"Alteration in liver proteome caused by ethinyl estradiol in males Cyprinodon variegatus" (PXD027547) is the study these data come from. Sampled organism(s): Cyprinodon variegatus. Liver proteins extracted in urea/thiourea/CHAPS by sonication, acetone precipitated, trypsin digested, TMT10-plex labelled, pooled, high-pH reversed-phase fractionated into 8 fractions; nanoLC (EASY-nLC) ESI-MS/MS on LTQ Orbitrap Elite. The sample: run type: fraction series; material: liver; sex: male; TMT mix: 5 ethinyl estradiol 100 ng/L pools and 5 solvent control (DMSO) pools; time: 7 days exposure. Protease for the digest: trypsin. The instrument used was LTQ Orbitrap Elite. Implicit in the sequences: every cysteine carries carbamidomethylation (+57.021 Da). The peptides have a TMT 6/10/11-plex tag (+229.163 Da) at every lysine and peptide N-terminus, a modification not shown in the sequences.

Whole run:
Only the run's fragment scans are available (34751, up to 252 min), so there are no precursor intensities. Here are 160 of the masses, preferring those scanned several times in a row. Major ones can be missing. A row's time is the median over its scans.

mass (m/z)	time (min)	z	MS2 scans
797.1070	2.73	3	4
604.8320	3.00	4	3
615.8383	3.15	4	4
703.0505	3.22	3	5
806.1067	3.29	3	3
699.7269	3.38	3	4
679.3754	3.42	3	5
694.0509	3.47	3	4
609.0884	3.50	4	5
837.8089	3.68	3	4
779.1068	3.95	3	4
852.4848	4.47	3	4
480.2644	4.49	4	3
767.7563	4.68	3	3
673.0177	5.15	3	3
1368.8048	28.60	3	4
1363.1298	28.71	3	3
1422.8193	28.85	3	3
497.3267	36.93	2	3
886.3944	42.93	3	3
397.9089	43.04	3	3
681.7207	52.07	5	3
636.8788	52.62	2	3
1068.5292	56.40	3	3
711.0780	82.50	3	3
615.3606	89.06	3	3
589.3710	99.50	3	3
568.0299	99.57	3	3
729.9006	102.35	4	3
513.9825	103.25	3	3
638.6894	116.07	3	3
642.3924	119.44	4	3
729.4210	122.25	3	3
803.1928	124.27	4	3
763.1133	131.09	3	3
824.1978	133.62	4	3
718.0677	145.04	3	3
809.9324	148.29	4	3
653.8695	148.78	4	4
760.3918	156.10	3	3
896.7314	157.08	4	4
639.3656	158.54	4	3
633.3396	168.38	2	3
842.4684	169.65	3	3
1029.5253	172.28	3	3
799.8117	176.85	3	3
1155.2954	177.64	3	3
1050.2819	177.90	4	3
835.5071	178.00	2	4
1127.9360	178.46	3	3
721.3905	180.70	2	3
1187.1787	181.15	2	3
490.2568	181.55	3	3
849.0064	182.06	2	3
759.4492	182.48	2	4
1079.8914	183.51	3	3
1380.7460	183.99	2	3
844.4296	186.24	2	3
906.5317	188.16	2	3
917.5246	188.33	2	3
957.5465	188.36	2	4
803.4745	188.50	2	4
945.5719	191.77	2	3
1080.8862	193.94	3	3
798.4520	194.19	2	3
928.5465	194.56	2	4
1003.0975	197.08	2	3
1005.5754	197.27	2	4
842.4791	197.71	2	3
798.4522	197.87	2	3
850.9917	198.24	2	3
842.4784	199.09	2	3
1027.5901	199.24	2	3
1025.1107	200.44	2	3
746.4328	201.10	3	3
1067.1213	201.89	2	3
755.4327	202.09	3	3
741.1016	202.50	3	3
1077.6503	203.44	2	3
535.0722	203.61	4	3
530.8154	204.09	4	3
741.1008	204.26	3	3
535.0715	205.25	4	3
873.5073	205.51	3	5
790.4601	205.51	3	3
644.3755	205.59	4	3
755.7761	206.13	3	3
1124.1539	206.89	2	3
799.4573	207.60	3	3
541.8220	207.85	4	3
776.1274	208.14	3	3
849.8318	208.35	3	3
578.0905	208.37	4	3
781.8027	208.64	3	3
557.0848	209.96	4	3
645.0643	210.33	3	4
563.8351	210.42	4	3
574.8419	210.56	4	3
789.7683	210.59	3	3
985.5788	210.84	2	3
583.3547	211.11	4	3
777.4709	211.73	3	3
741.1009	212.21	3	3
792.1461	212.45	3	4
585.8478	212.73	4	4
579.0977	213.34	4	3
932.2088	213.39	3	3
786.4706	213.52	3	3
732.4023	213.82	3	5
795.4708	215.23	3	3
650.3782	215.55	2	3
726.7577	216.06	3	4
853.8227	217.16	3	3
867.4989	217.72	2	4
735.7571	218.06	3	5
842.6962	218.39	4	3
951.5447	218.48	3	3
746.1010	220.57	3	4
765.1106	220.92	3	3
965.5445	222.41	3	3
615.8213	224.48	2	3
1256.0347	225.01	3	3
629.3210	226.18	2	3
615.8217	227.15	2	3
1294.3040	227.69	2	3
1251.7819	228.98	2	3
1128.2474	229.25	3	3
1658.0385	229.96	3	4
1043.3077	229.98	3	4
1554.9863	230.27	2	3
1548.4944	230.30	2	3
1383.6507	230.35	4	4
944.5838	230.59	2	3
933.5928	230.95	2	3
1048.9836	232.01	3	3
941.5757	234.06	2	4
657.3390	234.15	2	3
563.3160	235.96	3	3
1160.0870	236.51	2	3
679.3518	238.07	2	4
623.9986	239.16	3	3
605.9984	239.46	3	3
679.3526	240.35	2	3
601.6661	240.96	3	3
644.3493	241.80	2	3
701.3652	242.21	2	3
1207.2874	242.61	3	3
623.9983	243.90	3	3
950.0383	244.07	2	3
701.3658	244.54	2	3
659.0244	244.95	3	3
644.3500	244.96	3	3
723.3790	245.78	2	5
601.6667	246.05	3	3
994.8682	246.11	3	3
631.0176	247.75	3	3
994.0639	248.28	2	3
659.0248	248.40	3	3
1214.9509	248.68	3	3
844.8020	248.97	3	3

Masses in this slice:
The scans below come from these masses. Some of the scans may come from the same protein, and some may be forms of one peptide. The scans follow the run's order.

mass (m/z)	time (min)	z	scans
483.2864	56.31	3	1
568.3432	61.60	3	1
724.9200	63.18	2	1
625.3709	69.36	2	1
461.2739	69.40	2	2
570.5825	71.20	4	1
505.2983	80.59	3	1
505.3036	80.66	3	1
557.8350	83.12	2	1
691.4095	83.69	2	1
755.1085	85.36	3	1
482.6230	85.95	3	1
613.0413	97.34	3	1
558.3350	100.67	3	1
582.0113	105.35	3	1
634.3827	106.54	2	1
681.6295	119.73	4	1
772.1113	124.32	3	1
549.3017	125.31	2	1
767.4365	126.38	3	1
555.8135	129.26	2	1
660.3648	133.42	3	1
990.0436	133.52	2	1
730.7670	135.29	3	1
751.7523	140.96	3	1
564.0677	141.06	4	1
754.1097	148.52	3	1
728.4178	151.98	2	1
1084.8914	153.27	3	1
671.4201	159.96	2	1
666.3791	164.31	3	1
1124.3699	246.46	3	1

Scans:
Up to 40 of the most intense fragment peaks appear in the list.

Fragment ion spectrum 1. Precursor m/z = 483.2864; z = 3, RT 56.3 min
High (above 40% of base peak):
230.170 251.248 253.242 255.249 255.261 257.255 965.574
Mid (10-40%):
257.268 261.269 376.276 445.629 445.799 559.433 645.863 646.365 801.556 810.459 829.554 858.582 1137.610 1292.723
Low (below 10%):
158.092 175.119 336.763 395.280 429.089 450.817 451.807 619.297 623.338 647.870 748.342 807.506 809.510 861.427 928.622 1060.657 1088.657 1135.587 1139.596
Best match: KIEVCQGR
Probability: 90%
Annotated peaks:
230.170,tag ion
829.554,b3
801.556,a3
559.433,a1
1060.657,a5
175.119,y1
861.427,y7
1088.657,b5
158.092,y1-NH3
928.622,b4
748.342,y6
619.297,y5

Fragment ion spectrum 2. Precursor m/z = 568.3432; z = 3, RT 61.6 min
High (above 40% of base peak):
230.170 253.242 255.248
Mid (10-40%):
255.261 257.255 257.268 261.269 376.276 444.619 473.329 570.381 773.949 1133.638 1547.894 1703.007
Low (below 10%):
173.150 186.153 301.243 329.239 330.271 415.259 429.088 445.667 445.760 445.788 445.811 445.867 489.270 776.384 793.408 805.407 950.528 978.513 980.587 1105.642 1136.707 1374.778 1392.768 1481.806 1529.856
Best match: VCASEKPPK
Probability: 99%
Annotated peaks:
230.170,tag ion
1703.007,p
570.381,y3
376.276,y1
473.329,y2
1133.638,b6
1374.778,y8
776.384,b5
301.243,a1
1105.642,a6
329.239,b1
489.270,b2

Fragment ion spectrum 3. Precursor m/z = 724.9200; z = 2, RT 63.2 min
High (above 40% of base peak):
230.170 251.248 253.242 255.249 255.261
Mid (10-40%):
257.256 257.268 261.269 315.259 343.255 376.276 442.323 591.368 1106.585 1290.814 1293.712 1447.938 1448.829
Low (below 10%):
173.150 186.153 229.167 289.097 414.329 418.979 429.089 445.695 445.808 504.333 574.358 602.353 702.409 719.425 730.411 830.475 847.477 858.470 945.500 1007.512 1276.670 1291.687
Best match: IVCQQSQK
Probability: 99%
Annotated peaks:
230.170,tag ion
343.255,b1
315.259,a1
442.323,b2
1448.829,p
1106.585,y7
376.276,y1
591.368,y3
1007.512,y6
719.425,y4
602.353,b3
858.470,b5
504.333,y2
730.411,b4
574.358,a3
830.475,a5
414.329,a2
945.500,b6
847.477,y5

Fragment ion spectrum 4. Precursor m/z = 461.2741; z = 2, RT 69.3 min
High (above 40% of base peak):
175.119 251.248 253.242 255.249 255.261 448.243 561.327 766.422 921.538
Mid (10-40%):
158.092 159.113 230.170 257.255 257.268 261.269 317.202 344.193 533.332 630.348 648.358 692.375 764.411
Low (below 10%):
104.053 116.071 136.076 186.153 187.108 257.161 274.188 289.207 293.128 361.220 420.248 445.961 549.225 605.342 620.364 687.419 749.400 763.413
Best match: no peptide assigned

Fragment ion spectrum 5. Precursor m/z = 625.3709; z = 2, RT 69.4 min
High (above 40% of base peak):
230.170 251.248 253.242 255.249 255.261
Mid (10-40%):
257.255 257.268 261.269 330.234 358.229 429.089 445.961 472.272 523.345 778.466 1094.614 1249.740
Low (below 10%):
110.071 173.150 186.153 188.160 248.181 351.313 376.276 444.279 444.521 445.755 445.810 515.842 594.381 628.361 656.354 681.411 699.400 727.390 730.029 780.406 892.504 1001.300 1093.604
Best match: QNPSAFK
Probability: 99%
Annotated peaks:
230.170,tag ion
778.466,y5
330.234,a1
358.229,b1
472.272,b2
523.345,y2
376.276,y1
594.381,y3
444.279,a2
656.354,b4
892.504,y6
681.411,y4
727.390,b5
699.400,a5
628.361,a4

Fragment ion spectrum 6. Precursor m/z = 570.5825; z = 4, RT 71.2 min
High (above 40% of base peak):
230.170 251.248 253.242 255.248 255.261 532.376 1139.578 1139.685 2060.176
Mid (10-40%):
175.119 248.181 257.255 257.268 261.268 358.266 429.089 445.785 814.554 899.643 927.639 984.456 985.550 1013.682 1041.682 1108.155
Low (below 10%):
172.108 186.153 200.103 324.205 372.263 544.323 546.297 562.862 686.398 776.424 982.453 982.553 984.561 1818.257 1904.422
Best match: KGVAINM[+15.9949]VTEDDKR
Probability: 99%
Annotated peaks:
230.170,tag ion
532.376,y2
1041.682,b6
814.554,b4
1013.682,a6
927.639,b5
899.643,a5
175.119,y1
372.263,b3 2+
324.205,y3 2+
546.297,y7 2+

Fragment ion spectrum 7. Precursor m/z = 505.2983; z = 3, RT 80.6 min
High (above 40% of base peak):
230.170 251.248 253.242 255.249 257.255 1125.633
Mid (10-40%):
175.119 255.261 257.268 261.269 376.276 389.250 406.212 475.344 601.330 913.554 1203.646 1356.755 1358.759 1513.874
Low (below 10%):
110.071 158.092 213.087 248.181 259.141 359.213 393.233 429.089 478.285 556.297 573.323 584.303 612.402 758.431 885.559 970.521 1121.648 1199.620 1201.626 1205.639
Best match: YYKPDLTR
Probability: 98%
Annotated peaks:
1125.633,b5
230.170,tag ion
175.119,y1
389.250,y3
913.554,b3
1513.874,p
601.330,y5
393.233,b1
556.297,b2
1121.648,y7
259.141,y2-NH3
158.092,y1-NH3
584.303,y5-NH3
885.559,a3

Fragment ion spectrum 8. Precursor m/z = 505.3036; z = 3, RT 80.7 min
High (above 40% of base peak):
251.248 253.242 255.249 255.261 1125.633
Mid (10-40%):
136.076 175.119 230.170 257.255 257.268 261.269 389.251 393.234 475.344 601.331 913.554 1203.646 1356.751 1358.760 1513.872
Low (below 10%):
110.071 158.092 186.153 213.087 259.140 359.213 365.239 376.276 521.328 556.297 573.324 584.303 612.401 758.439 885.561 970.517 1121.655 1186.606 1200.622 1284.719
The same precursor as scan 7 and at about the same time. Recurring here: that scan's b1, b2, b3, b5, y1, y3, y5 and y7.
Best match: YYKPDLTR
Probability: 90%
Annotated peaks:
1125.633,b5
230.170,tag ion
175.119,y1
389.251,y3
1513.872,p
913.554,b3
601.331,y5
136.076,Imm-Y
393.234,b1
885.561,a3
556.297,b2
1121.655,y7
259.140,y2-NH3
365.239,a1
584.303,y5-NH3
158.092,y1-NH3

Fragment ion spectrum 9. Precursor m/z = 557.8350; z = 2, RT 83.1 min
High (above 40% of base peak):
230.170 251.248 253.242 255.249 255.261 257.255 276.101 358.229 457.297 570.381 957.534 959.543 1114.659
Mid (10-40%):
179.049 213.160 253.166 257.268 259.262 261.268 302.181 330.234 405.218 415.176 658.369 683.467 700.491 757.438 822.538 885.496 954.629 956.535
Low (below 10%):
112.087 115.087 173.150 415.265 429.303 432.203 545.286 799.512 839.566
Best match: no confident match

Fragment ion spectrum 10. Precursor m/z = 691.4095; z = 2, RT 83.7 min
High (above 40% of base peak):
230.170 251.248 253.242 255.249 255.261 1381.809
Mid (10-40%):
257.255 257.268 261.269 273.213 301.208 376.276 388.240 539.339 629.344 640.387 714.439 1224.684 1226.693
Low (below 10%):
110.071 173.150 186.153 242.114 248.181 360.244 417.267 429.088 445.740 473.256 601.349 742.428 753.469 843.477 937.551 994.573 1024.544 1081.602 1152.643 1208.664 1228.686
Best match: ASGPSLTYK
Probability: 99%
Annotated peaks:
230.170,tag ion
1381.809,p
629.344,b5
376.276,y1
273.213,a1
301.208,b1
640.387,y3
388.240,b2
539.339,y2
1081.602,y8
843.477,b7
742.428,b6
601.349,a5
360.244,a2
753.469,y4
937.551,y6
994.573,y7
417.267,a3

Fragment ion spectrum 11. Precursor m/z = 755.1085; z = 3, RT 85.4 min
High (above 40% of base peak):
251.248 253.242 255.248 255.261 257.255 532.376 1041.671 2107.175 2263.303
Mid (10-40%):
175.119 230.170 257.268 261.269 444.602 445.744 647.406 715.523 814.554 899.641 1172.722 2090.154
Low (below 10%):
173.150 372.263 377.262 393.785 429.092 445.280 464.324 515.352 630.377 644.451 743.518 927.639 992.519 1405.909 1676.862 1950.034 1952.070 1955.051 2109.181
Against scan 6, the neutral mass is about 16.00 Da lighter. Recurring here: that scan's b3 2+, b4, b5, y1 and y2.
Best match: KGVAINMVTEDDKR
Probability: 99%
Annotated peaks:
2263.303,p
532.376,y2
230.170,tag ion
814.554,b4
715.523,a3
647.406,y3
899.641,a5
1172.722,b7
175.119,y1
372.263,b3 2+
992.519,y6
464.324,b5 2+
515.352,y2-NH3
743.518,b3
644.451,b2
630.377,y3-NH3
927.639,b5

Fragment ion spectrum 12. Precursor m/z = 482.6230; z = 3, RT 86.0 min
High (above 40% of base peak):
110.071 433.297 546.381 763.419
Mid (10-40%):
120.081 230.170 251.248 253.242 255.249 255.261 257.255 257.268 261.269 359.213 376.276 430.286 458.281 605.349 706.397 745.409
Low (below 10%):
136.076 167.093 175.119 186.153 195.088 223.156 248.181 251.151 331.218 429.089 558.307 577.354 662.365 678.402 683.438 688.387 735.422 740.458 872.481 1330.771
Best match: EVFTGHLGK
Probability: 99%
Annotated peaks:
110.071,Imm-H
433.297,y2
763.419,b5
546.381,y3
458.281,b2
230.170,tag ion
359.213,b1
605.349,b3
706.397,b4
120.081,Imm-F
430.286,a2
376.276,y1
745.409,b5-H2O
688.387,b4-H2O
167.093,GH-CO internal
331.218,a1
683.438,y4
577.354,a3
678.402,a4
195.088,GH internal
735.422,a5
223.156,HL-CO internal
740.458,y5
251.151,HL internal

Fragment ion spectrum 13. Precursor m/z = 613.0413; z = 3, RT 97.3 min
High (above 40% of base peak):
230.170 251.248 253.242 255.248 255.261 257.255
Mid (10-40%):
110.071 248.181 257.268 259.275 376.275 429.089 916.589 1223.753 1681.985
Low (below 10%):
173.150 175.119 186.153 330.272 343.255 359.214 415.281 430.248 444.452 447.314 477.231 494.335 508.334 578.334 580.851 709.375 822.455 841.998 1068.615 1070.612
Best match: LKESVIMSDK
Probability: 90%
Annotated peaks:
230.170,tag ion
376.275,y1
916.589,b4
709.375,y4
578.334,y3
508.334,b5 2+
343.255,b1
415.281,b3 2+
822.455,y5

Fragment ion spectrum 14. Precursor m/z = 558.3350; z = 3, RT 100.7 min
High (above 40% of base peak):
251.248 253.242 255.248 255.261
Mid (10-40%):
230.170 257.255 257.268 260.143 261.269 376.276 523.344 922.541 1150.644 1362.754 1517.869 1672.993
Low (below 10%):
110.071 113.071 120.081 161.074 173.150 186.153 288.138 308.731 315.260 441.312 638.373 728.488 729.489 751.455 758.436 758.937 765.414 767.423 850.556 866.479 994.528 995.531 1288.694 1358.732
Best match: unassigned

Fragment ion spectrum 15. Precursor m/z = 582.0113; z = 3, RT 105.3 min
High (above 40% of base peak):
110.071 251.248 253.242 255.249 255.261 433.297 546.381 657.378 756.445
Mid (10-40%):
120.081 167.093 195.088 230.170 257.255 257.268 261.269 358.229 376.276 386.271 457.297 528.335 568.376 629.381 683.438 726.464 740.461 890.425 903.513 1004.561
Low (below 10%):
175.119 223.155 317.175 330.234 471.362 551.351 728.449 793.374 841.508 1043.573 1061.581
Relative to scan 12, the neutral mass is about 298.16 Da heavier. Shared peaks include scan 12's y1, y2, y3, y4 and y5. Moved by the same mass: that scan's b1 to 657.378 (b4 here), b2 to 756.445 (b5 here), b3 to 903.513 (b6 here), b4 to 1004.561 (b7 here), b5 to 1061.581 (b8 here).
Best match: QVAEVFTGHLGK
Probability: 99%
Annotated peaks:
657.378,b4
110.071,Imm-H
433.297,y2
546.381,y3
756.445,b5
230.170,tag ion
120.081,Imm-F
528.335,b3
457.297,b2
358.229,b1
683.438,y4
903.513,b6
376.276,y1
167.093,GH-CO internal
740.461,y5
629.381,a4
1004.561,b7
195.088,GH internal
728.449,a5
1061.581,b8
841.508,y6
1043.573,b8-H2O
330.234,a1

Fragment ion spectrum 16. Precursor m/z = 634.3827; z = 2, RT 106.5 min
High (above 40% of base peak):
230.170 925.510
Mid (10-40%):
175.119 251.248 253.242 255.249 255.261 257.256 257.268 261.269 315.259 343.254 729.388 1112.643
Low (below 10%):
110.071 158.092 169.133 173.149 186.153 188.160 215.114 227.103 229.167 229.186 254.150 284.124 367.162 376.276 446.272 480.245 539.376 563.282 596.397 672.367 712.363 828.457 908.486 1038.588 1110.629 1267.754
Best match: IPVGPETLGR
Probability: 99%
Annotated peaks:
230.170,tag ion
925.510,y9
315.259,a1
343.254,b1
729.388,y7
175.119,y1
596.397,b4
1267.754,p
828.457,y8
908.486,y9-NH3
446.272,y4
284.124,GPE internal
539.376,b3
712.363,y7-NH3
672.367,y6
254.150,PVG internal
480.245,PVGPE internal
215.114,y2-NH3
158.092,y1-NH3

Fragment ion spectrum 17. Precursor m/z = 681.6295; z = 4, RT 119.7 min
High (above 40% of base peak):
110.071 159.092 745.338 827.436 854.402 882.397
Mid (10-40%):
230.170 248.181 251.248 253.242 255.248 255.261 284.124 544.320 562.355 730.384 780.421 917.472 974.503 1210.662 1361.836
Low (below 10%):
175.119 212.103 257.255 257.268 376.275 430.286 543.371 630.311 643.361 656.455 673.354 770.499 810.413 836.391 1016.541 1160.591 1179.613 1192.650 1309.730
Best match: SILLNSHTDVVPVYQEHWK
Probability: 90%
Annotated peaks:
110.071,Imm-H
159.092,Imm-W
230.170,tag ion
1210.662,b9
562.355,y2
1192.650,b9-H2O
1309.730,b10
543.371,b3
770.499,b5
376.275,y1
430.286,b2
656.455,b4

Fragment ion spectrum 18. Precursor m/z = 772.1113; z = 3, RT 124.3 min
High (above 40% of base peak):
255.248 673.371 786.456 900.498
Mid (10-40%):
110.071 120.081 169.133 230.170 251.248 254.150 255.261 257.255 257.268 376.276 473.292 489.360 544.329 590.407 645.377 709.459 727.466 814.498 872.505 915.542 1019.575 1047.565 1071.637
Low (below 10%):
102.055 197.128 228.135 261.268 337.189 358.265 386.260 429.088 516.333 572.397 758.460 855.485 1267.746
Best match: GVSAELNFPVGVTSHTLK
Probability: 99%
Annotated peaks:
673.371,b5
900.498,b7
786.456,b6
120.081,Imm-F
590.407,y3
1047.565,b8
544.329,b4
230.170,tag ion
489.360,y2
376.276,y1
727.466,y4
645.377,a5
915.542,y6
110.071,Imm-H
1019.575,a8
254.150,PVG internal
814.498,y5
473.292,b3
1071.637,y8
169.133,PV-CO internal
872.505,a7
709.459,y4-H2O
386.260,b2
1267.746,y10
197.128,PV internal
228.135,LN internal
102.055,Imm-E
758.460,a6
358.265,a2
516.333,a4
572.397,y3-H2O

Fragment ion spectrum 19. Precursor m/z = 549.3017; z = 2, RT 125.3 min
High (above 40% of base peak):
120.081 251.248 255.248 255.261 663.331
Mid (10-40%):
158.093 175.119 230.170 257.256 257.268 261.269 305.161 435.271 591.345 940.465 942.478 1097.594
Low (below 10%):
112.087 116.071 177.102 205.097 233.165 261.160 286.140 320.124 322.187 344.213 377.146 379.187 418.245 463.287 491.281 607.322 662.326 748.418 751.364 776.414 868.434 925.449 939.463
Best match: GGFGDLFR
Probability: 99%
Annotated peaks:
663.331,b5
120.081,Imm-F
175.119,y1
435.271,y3
1097.594,p
230.170,tag ion
305.161,y2-NH3
158.093,y1-NH3
776.414,b6
322.187,y2
748.418,a6
491.281,b3
344.213,b2
463.287,a3
233.165,LF-CO internal
320.124,FGD internal
377.146,GFGD internal
112.087,Imm-R-NH3
261.160,LF internal
418.245,y3-NH3
177.102,GF-CO internal
286.140,GDL internal
205.097,GF internal
607.322,y5

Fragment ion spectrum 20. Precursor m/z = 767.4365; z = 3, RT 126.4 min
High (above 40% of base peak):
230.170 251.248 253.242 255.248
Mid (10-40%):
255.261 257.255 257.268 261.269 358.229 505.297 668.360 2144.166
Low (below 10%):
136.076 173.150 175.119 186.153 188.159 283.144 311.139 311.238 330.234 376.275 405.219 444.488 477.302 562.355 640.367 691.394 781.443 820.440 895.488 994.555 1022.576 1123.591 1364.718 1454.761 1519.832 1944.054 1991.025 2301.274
Best match: QFYINVEKEEWK
Probability: 99%
Annotated peaks:
230.170,tag ion
668.360,b3
358.229,b1
505.297,b2
330.234,a1
895.488,b5
562.355,y2
781.443,b4
376.275,y1
820.440,y4
640.367,a3
1123.591,b7
136.076,Imm-Y
477.302,a2
994.555,b6
691.394,y3

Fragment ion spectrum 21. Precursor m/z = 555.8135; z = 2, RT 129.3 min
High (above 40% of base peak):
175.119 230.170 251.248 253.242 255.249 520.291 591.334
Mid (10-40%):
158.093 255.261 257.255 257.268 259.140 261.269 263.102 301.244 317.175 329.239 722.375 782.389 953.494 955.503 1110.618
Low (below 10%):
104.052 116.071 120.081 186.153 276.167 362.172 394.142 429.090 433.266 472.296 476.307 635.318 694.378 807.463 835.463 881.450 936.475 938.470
Best match: VFDMLTR
Probability: 99%
Annotated peaks:
591.334,b3
230.170,tag ion
175.119,y1
520.291,y4
722.375,b4
1110.618,p
329.239,b1
259.140,y2-NH3
301.244,a1
782.389,y6
158.093,y1-NH3
394.142,FDM internal
476.307,b2
276.167,y2
104.052,Imm-M
694.378,a4
835.463,b5
120.081,Imm-F
635.318,y5
807.463,a5

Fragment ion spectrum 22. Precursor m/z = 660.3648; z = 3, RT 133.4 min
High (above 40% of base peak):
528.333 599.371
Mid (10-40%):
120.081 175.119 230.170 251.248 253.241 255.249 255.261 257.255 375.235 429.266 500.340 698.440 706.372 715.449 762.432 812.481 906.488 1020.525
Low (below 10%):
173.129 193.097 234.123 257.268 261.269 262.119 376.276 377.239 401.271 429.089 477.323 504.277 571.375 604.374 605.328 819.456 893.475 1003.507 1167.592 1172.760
Best match: GAAVAVNFNSLTTESLR
Probability: 99%
Annotated peaks:
599.371,b5
528.333,b4
429.266,b3
120.081,Imm-F
698.440,b6
706.372,y6
230.170,tag ion
812.481,b7
175.119,y1
906.488,y8
500.340,a4
375.235,y3
1020.525,y9
819.456,y7
504.277,y4
401.271,a3
262.119,NF internal
1003.507,y9-NH3
571.375,a5
605.328,y5
234.123,NF-CO internal
1167.592,y10

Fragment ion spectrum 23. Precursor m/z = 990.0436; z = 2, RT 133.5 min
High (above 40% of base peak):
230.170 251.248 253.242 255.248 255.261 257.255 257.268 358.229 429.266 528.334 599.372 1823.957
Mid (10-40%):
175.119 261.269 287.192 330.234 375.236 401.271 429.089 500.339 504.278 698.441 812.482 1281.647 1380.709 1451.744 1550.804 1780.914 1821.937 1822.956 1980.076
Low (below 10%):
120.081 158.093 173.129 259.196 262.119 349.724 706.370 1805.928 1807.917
Same neutral mass as scan 22, in a different charge state and at about the same time. The peaks in common include that scan's b4, b5, b6, b7, y1, y3, y4 and y6.
Best match: GAAVAVNFNSLTTESLR
Probability: 99%
Annotated peaks:
599.372,b5
429.266,b3
528.334,b4
230.170,tag ion
358.229,b2
330.234,a2
175.119,y1
812.482,b7
698.441,b6
1451.744,y13
375.236,y3
500.339,a4
401.271,a3
1281.647,y11
287.192,b1
1380.709,y12
1550.804,y14
504.278,y4
259.196,a1
120.081,Imm-F
158.093,y1-NH3
262.119,NF internal
706.370,y6

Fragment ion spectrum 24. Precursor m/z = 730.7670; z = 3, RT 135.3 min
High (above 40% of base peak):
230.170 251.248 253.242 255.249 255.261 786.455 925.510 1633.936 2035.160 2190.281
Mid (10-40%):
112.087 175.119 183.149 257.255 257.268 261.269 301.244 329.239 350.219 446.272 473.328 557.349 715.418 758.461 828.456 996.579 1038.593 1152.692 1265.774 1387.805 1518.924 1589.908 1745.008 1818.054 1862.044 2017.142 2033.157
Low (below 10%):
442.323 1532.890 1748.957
Relative to scan 16, the neutral mass is about 922.53 Da heavier. Shared peaks include that scan's y1, y4, y8 and y9. Moved by the same mass: that scan's b1 to 1265.774 (b10 here), b4 to 1518.924 (b13 here).
Best match: VLDTGAPIRIPVGPETLGR
Probability: 99%
Annotated peaks:
925.510,y9
2190.281,p
1633.936,y16
786.455,b6
230.170,tag ion
557.349,b3
1862.044,y18
715.418,b5
1518.924,b13
175.119,y1
1152.692,b9
1038.593,y10
301.244,a1
329.239,b1
1745.008,b15
1387.805,y13-NH3
758.461,a6
446.272,y4
828.456,y8
112.087,Imm-R-NH3
1265.774,b10
1748.957,y17
1532.890,y15
442.323,b2

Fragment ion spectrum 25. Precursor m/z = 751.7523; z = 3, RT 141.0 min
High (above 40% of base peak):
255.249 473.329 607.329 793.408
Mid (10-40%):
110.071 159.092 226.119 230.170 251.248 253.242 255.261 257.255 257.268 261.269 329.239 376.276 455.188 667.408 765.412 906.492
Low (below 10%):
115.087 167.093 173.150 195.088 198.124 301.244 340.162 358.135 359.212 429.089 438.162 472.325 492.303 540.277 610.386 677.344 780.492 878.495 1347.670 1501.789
Best match: VYDWIPQNDLLGHPK
Probability: 99%
Annotated peaks:
473.329,y2
607.329,b3
793.408,b4
230.170,tag ion
906.492,b5
455.188,PQND internal
110.071,Imm-H
376.276,y1
765.412,a4
159.092,Imm-W
329.239,b1
226.119,PQ internal
667.408,y4
878.495,a5
301.244,a1
610.386,y3
780.492,y5
167.093,GH-CO internal
195.088,GH internal
492.303,b2
198.124,PQ-CO internal
340.162,PQN internal
358.135,QND internal

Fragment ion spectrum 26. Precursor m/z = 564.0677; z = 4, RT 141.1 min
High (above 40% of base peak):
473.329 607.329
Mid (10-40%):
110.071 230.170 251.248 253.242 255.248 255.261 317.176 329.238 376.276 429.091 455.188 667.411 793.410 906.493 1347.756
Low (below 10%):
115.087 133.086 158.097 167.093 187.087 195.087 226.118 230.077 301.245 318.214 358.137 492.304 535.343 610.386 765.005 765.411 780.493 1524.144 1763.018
The same neutral mass as scan 25, in a different charge state and at about the same time. Recurring here: scan 25's b3, b4, b5, y1, y2, y3, y4 and y5.
Best match: VYDWIPQNDLLGHPK
Probability: 99%
Annotated peaks:
607.329,b3
473.329,y2
793.410,b4
230.170,tag ion
667.411,y4
906.493,b5
329.238,b1
455.188,PQND internal
1347.756,y10
110.071,Imm-H
376.276,y1
226.118,PQ internal
765.411,a4
492.304,b2
301.245,a1
780.493,y5
610.386,y3
358.137,QND internal
167.093,GH-CO internal
230.077,ND internal
195.087,GH internal

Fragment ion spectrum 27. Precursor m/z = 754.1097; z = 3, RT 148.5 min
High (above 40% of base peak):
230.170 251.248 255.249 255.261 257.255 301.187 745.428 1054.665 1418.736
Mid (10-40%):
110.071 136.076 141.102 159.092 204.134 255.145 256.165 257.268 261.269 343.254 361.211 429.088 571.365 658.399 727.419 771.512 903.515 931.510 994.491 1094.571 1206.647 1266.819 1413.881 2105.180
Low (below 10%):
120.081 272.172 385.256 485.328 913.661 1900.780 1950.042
Best match: GVVKPDIVFFGEELPR
Probability: 90%
Annotated peaks:
1054.665,b6
230.170,tag ion
1418.736,y12
1266.819,b8
1206.647,y10
1413.881,b9
994.491,y8
255.145,y2-NH3
485.328,b3
272.172,y2
120.081,Imm-F
385.256,y3

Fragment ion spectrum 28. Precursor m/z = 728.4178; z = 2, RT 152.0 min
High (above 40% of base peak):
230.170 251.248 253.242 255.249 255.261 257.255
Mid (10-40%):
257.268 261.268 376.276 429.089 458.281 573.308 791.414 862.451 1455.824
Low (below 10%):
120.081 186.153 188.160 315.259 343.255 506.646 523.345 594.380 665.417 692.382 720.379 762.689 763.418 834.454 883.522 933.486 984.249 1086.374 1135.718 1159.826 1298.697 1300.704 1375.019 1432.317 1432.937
Best match: LDDFAAAFK
Probability: 99%
Annotated peaks:
230.170,tag ion
573.308,b3
791.414,b5
862.451,b6
1455.824,p
376.276,y1
458.281,b2
315.259,a1
523.345,y2
343.255,b1
720.379,b4
594.380,y3
120.081,Imm-F
883.522,y6
692.382,a4
665.417,y4
834.454,a6
933.486,b7
763.418,a5

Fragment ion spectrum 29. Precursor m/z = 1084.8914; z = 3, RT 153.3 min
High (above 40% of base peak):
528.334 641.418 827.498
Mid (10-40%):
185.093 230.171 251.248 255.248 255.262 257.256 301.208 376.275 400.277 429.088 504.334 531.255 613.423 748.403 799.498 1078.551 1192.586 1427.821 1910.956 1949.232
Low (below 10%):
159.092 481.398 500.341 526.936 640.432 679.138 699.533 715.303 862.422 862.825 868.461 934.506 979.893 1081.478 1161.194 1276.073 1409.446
Best match: AVQIWPGPSGYSCITTLNSGSVEDQK
Probability: 90%
Annotated peaks:
827.498,b5
528.334,b3
641.418,b4
400.277,b2
230.171,tag ion
613.423,a4
504.334,y2
376.275,y1
799.498,a5
748.403,y4
1078.551,y8
301.208,b1
185.093,PS internal
934.506,y6
500.341,a3
159.092,Imm-W

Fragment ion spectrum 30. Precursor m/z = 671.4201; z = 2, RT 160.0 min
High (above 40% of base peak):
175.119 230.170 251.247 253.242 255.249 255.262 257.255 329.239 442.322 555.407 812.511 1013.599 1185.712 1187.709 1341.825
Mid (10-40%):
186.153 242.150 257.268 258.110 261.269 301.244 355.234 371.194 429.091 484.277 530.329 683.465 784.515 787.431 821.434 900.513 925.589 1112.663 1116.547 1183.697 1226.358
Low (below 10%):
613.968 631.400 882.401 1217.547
Best match: VLLQELLER
Probability: 99%
Annotated peaks:
230.170,tag ion
175.119,y1
812.511,b5
1013.599,y8
1341.825,p
329.239,b1
555.407,b3
442.322,b2
301.244,a1
683.465,b4
530.329,y4
900.513,y7
371.194,LQE internal
787.431,y6
925.589,b6
784.515,a5
484.277,LLQE internal
355.234,LLQ internal

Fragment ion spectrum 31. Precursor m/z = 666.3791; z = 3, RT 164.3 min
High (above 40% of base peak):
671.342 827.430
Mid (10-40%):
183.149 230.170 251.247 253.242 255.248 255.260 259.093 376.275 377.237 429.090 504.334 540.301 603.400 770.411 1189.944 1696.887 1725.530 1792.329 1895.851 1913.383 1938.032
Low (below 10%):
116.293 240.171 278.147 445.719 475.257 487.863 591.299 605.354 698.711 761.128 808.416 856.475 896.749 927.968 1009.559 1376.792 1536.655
Best match: FYMVGPIEEVVQK
Probability: 99%
Annotated peaks:
827.430,b5
671.342,b3
504.334,y2
603.400,y3
770.411,b4
230.170,tag ion
376.275,y1
540.301,b2
259.093,EE internal
377.237,b1
605.354,y9-H2O 2+

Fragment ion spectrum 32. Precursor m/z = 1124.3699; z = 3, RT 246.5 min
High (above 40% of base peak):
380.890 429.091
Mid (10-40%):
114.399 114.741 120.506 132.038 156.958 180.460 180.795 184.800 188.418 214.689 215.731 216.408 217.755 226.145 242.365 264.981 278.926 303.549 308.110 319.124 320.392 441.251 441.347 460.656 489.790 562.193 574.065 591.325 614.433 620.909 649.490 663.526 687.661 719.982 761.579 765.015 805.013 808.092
Best match: none found

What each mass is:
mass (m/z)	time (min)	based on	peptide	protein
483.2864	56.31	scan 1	KIEVCQGR	N-acyl-aliphatic-L-amino acid amidohydrolase (A0A3Q2D1Z6)
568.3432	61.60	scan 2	VCASEKPPK	Ubiquitin carboxyl-terminal hydrolase (A0A3Q2EJ61)
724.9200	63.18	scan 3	IVCQQSQK	Ubiquitin carboxyl-terminal hydrolase (A0A3Q2EJ61)
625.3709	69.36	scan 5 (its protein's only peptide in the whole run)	QNPSAFK	trypsin (A0A3Q2G8B8) (rests on one peptide)
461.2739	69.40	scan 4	unknown	-
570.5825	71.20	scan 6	KGVAINM[+15.9949]VTEDDKR	RNA helicase (A0A3Q2EFN2)
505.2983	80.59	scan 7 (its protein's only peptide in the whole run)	YYKPDLTR	Proteasome subunit beta (A0A3Q2D826) (rests on one peptide)
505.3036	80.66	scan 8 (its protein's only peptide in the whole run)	YYKPDLTR	Proteasome subunit beta (A0A3Q2D826) (rests on one peptide)
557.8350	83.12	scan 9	unknown	-
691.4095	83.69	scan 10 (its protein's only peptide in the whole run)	ASGPSLTYK	DELTA-stichotoxin-Hmg2b-like (A0A3Q2CMT3) (rests on one peptide)
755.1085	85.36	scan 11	KGVAINMVTEDDKR	RNA helicase (A0A3Q2EFN2)
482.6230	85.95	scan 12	EVFTGHLGK	ATP synthase subunit beta (A0A3Q2CPA7)
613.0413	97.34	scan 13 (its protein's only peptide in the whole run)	LKESVIMSDK	Peptidase S1 domain-containing protein (A0A3Q2FYC8) (rests on one peptide)
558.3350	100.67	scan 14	unknown	-
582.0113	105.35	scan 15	QVAEVFTGHLGK	ATP synthase subunit beta (A0A3Q2CPA7)
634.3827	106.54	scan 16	IPVGPETLGR	ATP synthase subunit beta (A0A3Q2CPA7)
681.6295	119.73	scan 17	SILLNSHTDVVPVYQEHWK	N-acyl-aliphatic-L-amino acid amidohydrolase (A0A3Q2D1Z6)
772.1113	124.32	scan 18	GVSAELNFPVGVTSHTLK	Sorting and assembly machinery component 50 homolog, like (A0A3Q2EJB6)
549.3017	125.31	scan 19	GGFGDLFR	Sorting and assembly machinery component 50 homolog, like (A0A3Q2EJB6)
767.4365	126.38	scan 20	QFYINVEKEEWK	RNA helicase (A0A3Q2EFN2)
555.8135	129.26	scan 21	VFDMLTR	RNA helicase (A0A3Q2EFN2)
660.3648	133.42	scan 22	GAAVAVNFNSLTTESLR	UDP-glucuronosyltransferase (A0A3Q2D3K9)
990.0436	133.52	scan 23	GAAVAVNFNSLTTESLR	UDP-glucuronosyltransferase (A0A3Q2D3K9)
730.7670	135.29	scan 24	VLDTGAPIRIPVGPETLGR	ATP synthase subunit beta (A0A3Q2CPA7)
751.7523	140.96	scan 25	VYDWIPQNDLLGHPK	UDP-glucuronosyltransferase (A0A3Q2D3K9)
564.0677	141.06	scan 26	VYDWIPQNDLLGHPK	UDP-glucuronosyltransferase (A0A3Q2D3K9)
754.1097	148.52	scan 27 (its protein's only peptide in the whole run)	GVVKPDIVFFGEELPR	Sirtuin 3 (A0A3Q2CC13) (rests on one peptide)
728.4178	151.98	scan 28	LDDFAAAFK	Protein HTATIP2 (A0A3Q2CEU1)
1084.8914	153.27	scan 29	AVQIWPGPSGYSCITTLNSGSVEDQK	Sialidase-1 (A0A3Q2CAQ5)
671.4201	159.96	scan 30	VLLQELLER	Protein HTATIP2 (A0A3Q2CEU1)
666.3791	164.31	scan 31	FYMVGPIEEVVQK	ATP synthase subunit beta (A0A3Q2CPA7)
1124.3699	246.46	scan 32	unknown	-

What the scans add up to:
- Scans 1 and 17: 2 peptides of N-acyl-aliphatic-L-amino acid amidohydrolase (A0A3Q2D1Z6). These scans cover residues 62-69 and 85-103 of its 419 residues.
- Scans 2 and 3: 2 peptides of Ubiquitin carboxyl-terminal hydrolase (A0A3Q2EJ61). These scans cover residues 467-474 and 808-816 of its 829 residues.
- Scans 6, 11, 20 and 21: 3 peptides of RNA helicase (A0A3Q2EFN2). These scans cover residues 160-166, 246-257 and 367-380 of its 404 residues.
- Scans 12, 15, 16, 24 and 31: 5 peptides of ATP synthase subunit beta (A0A3Q2CPA7). These scans cover residues 115-133, 459-470 and 497-509 of its 518 residues.
- Scans 18 and 19: 2 peptides of Sorting and assembly machinery component 50 homolog, like (A0A3Q2EJB6). These scans cover residues 211-228 and 386-393 of its 470 residues.
- Scans 22, 23, 25 and 26: 2 peptides of UDP-glucuronosyltransferase (A0A3Q2D3K9). These scans cover residues 352-366 and 409-425 of its 528 residues.
- Scans 28 and 30: 2 peptides of Protein HTATIP2 (A0A3Q2CEU1). These scans cover residues 71-79 and 113-121 of its 278 residues.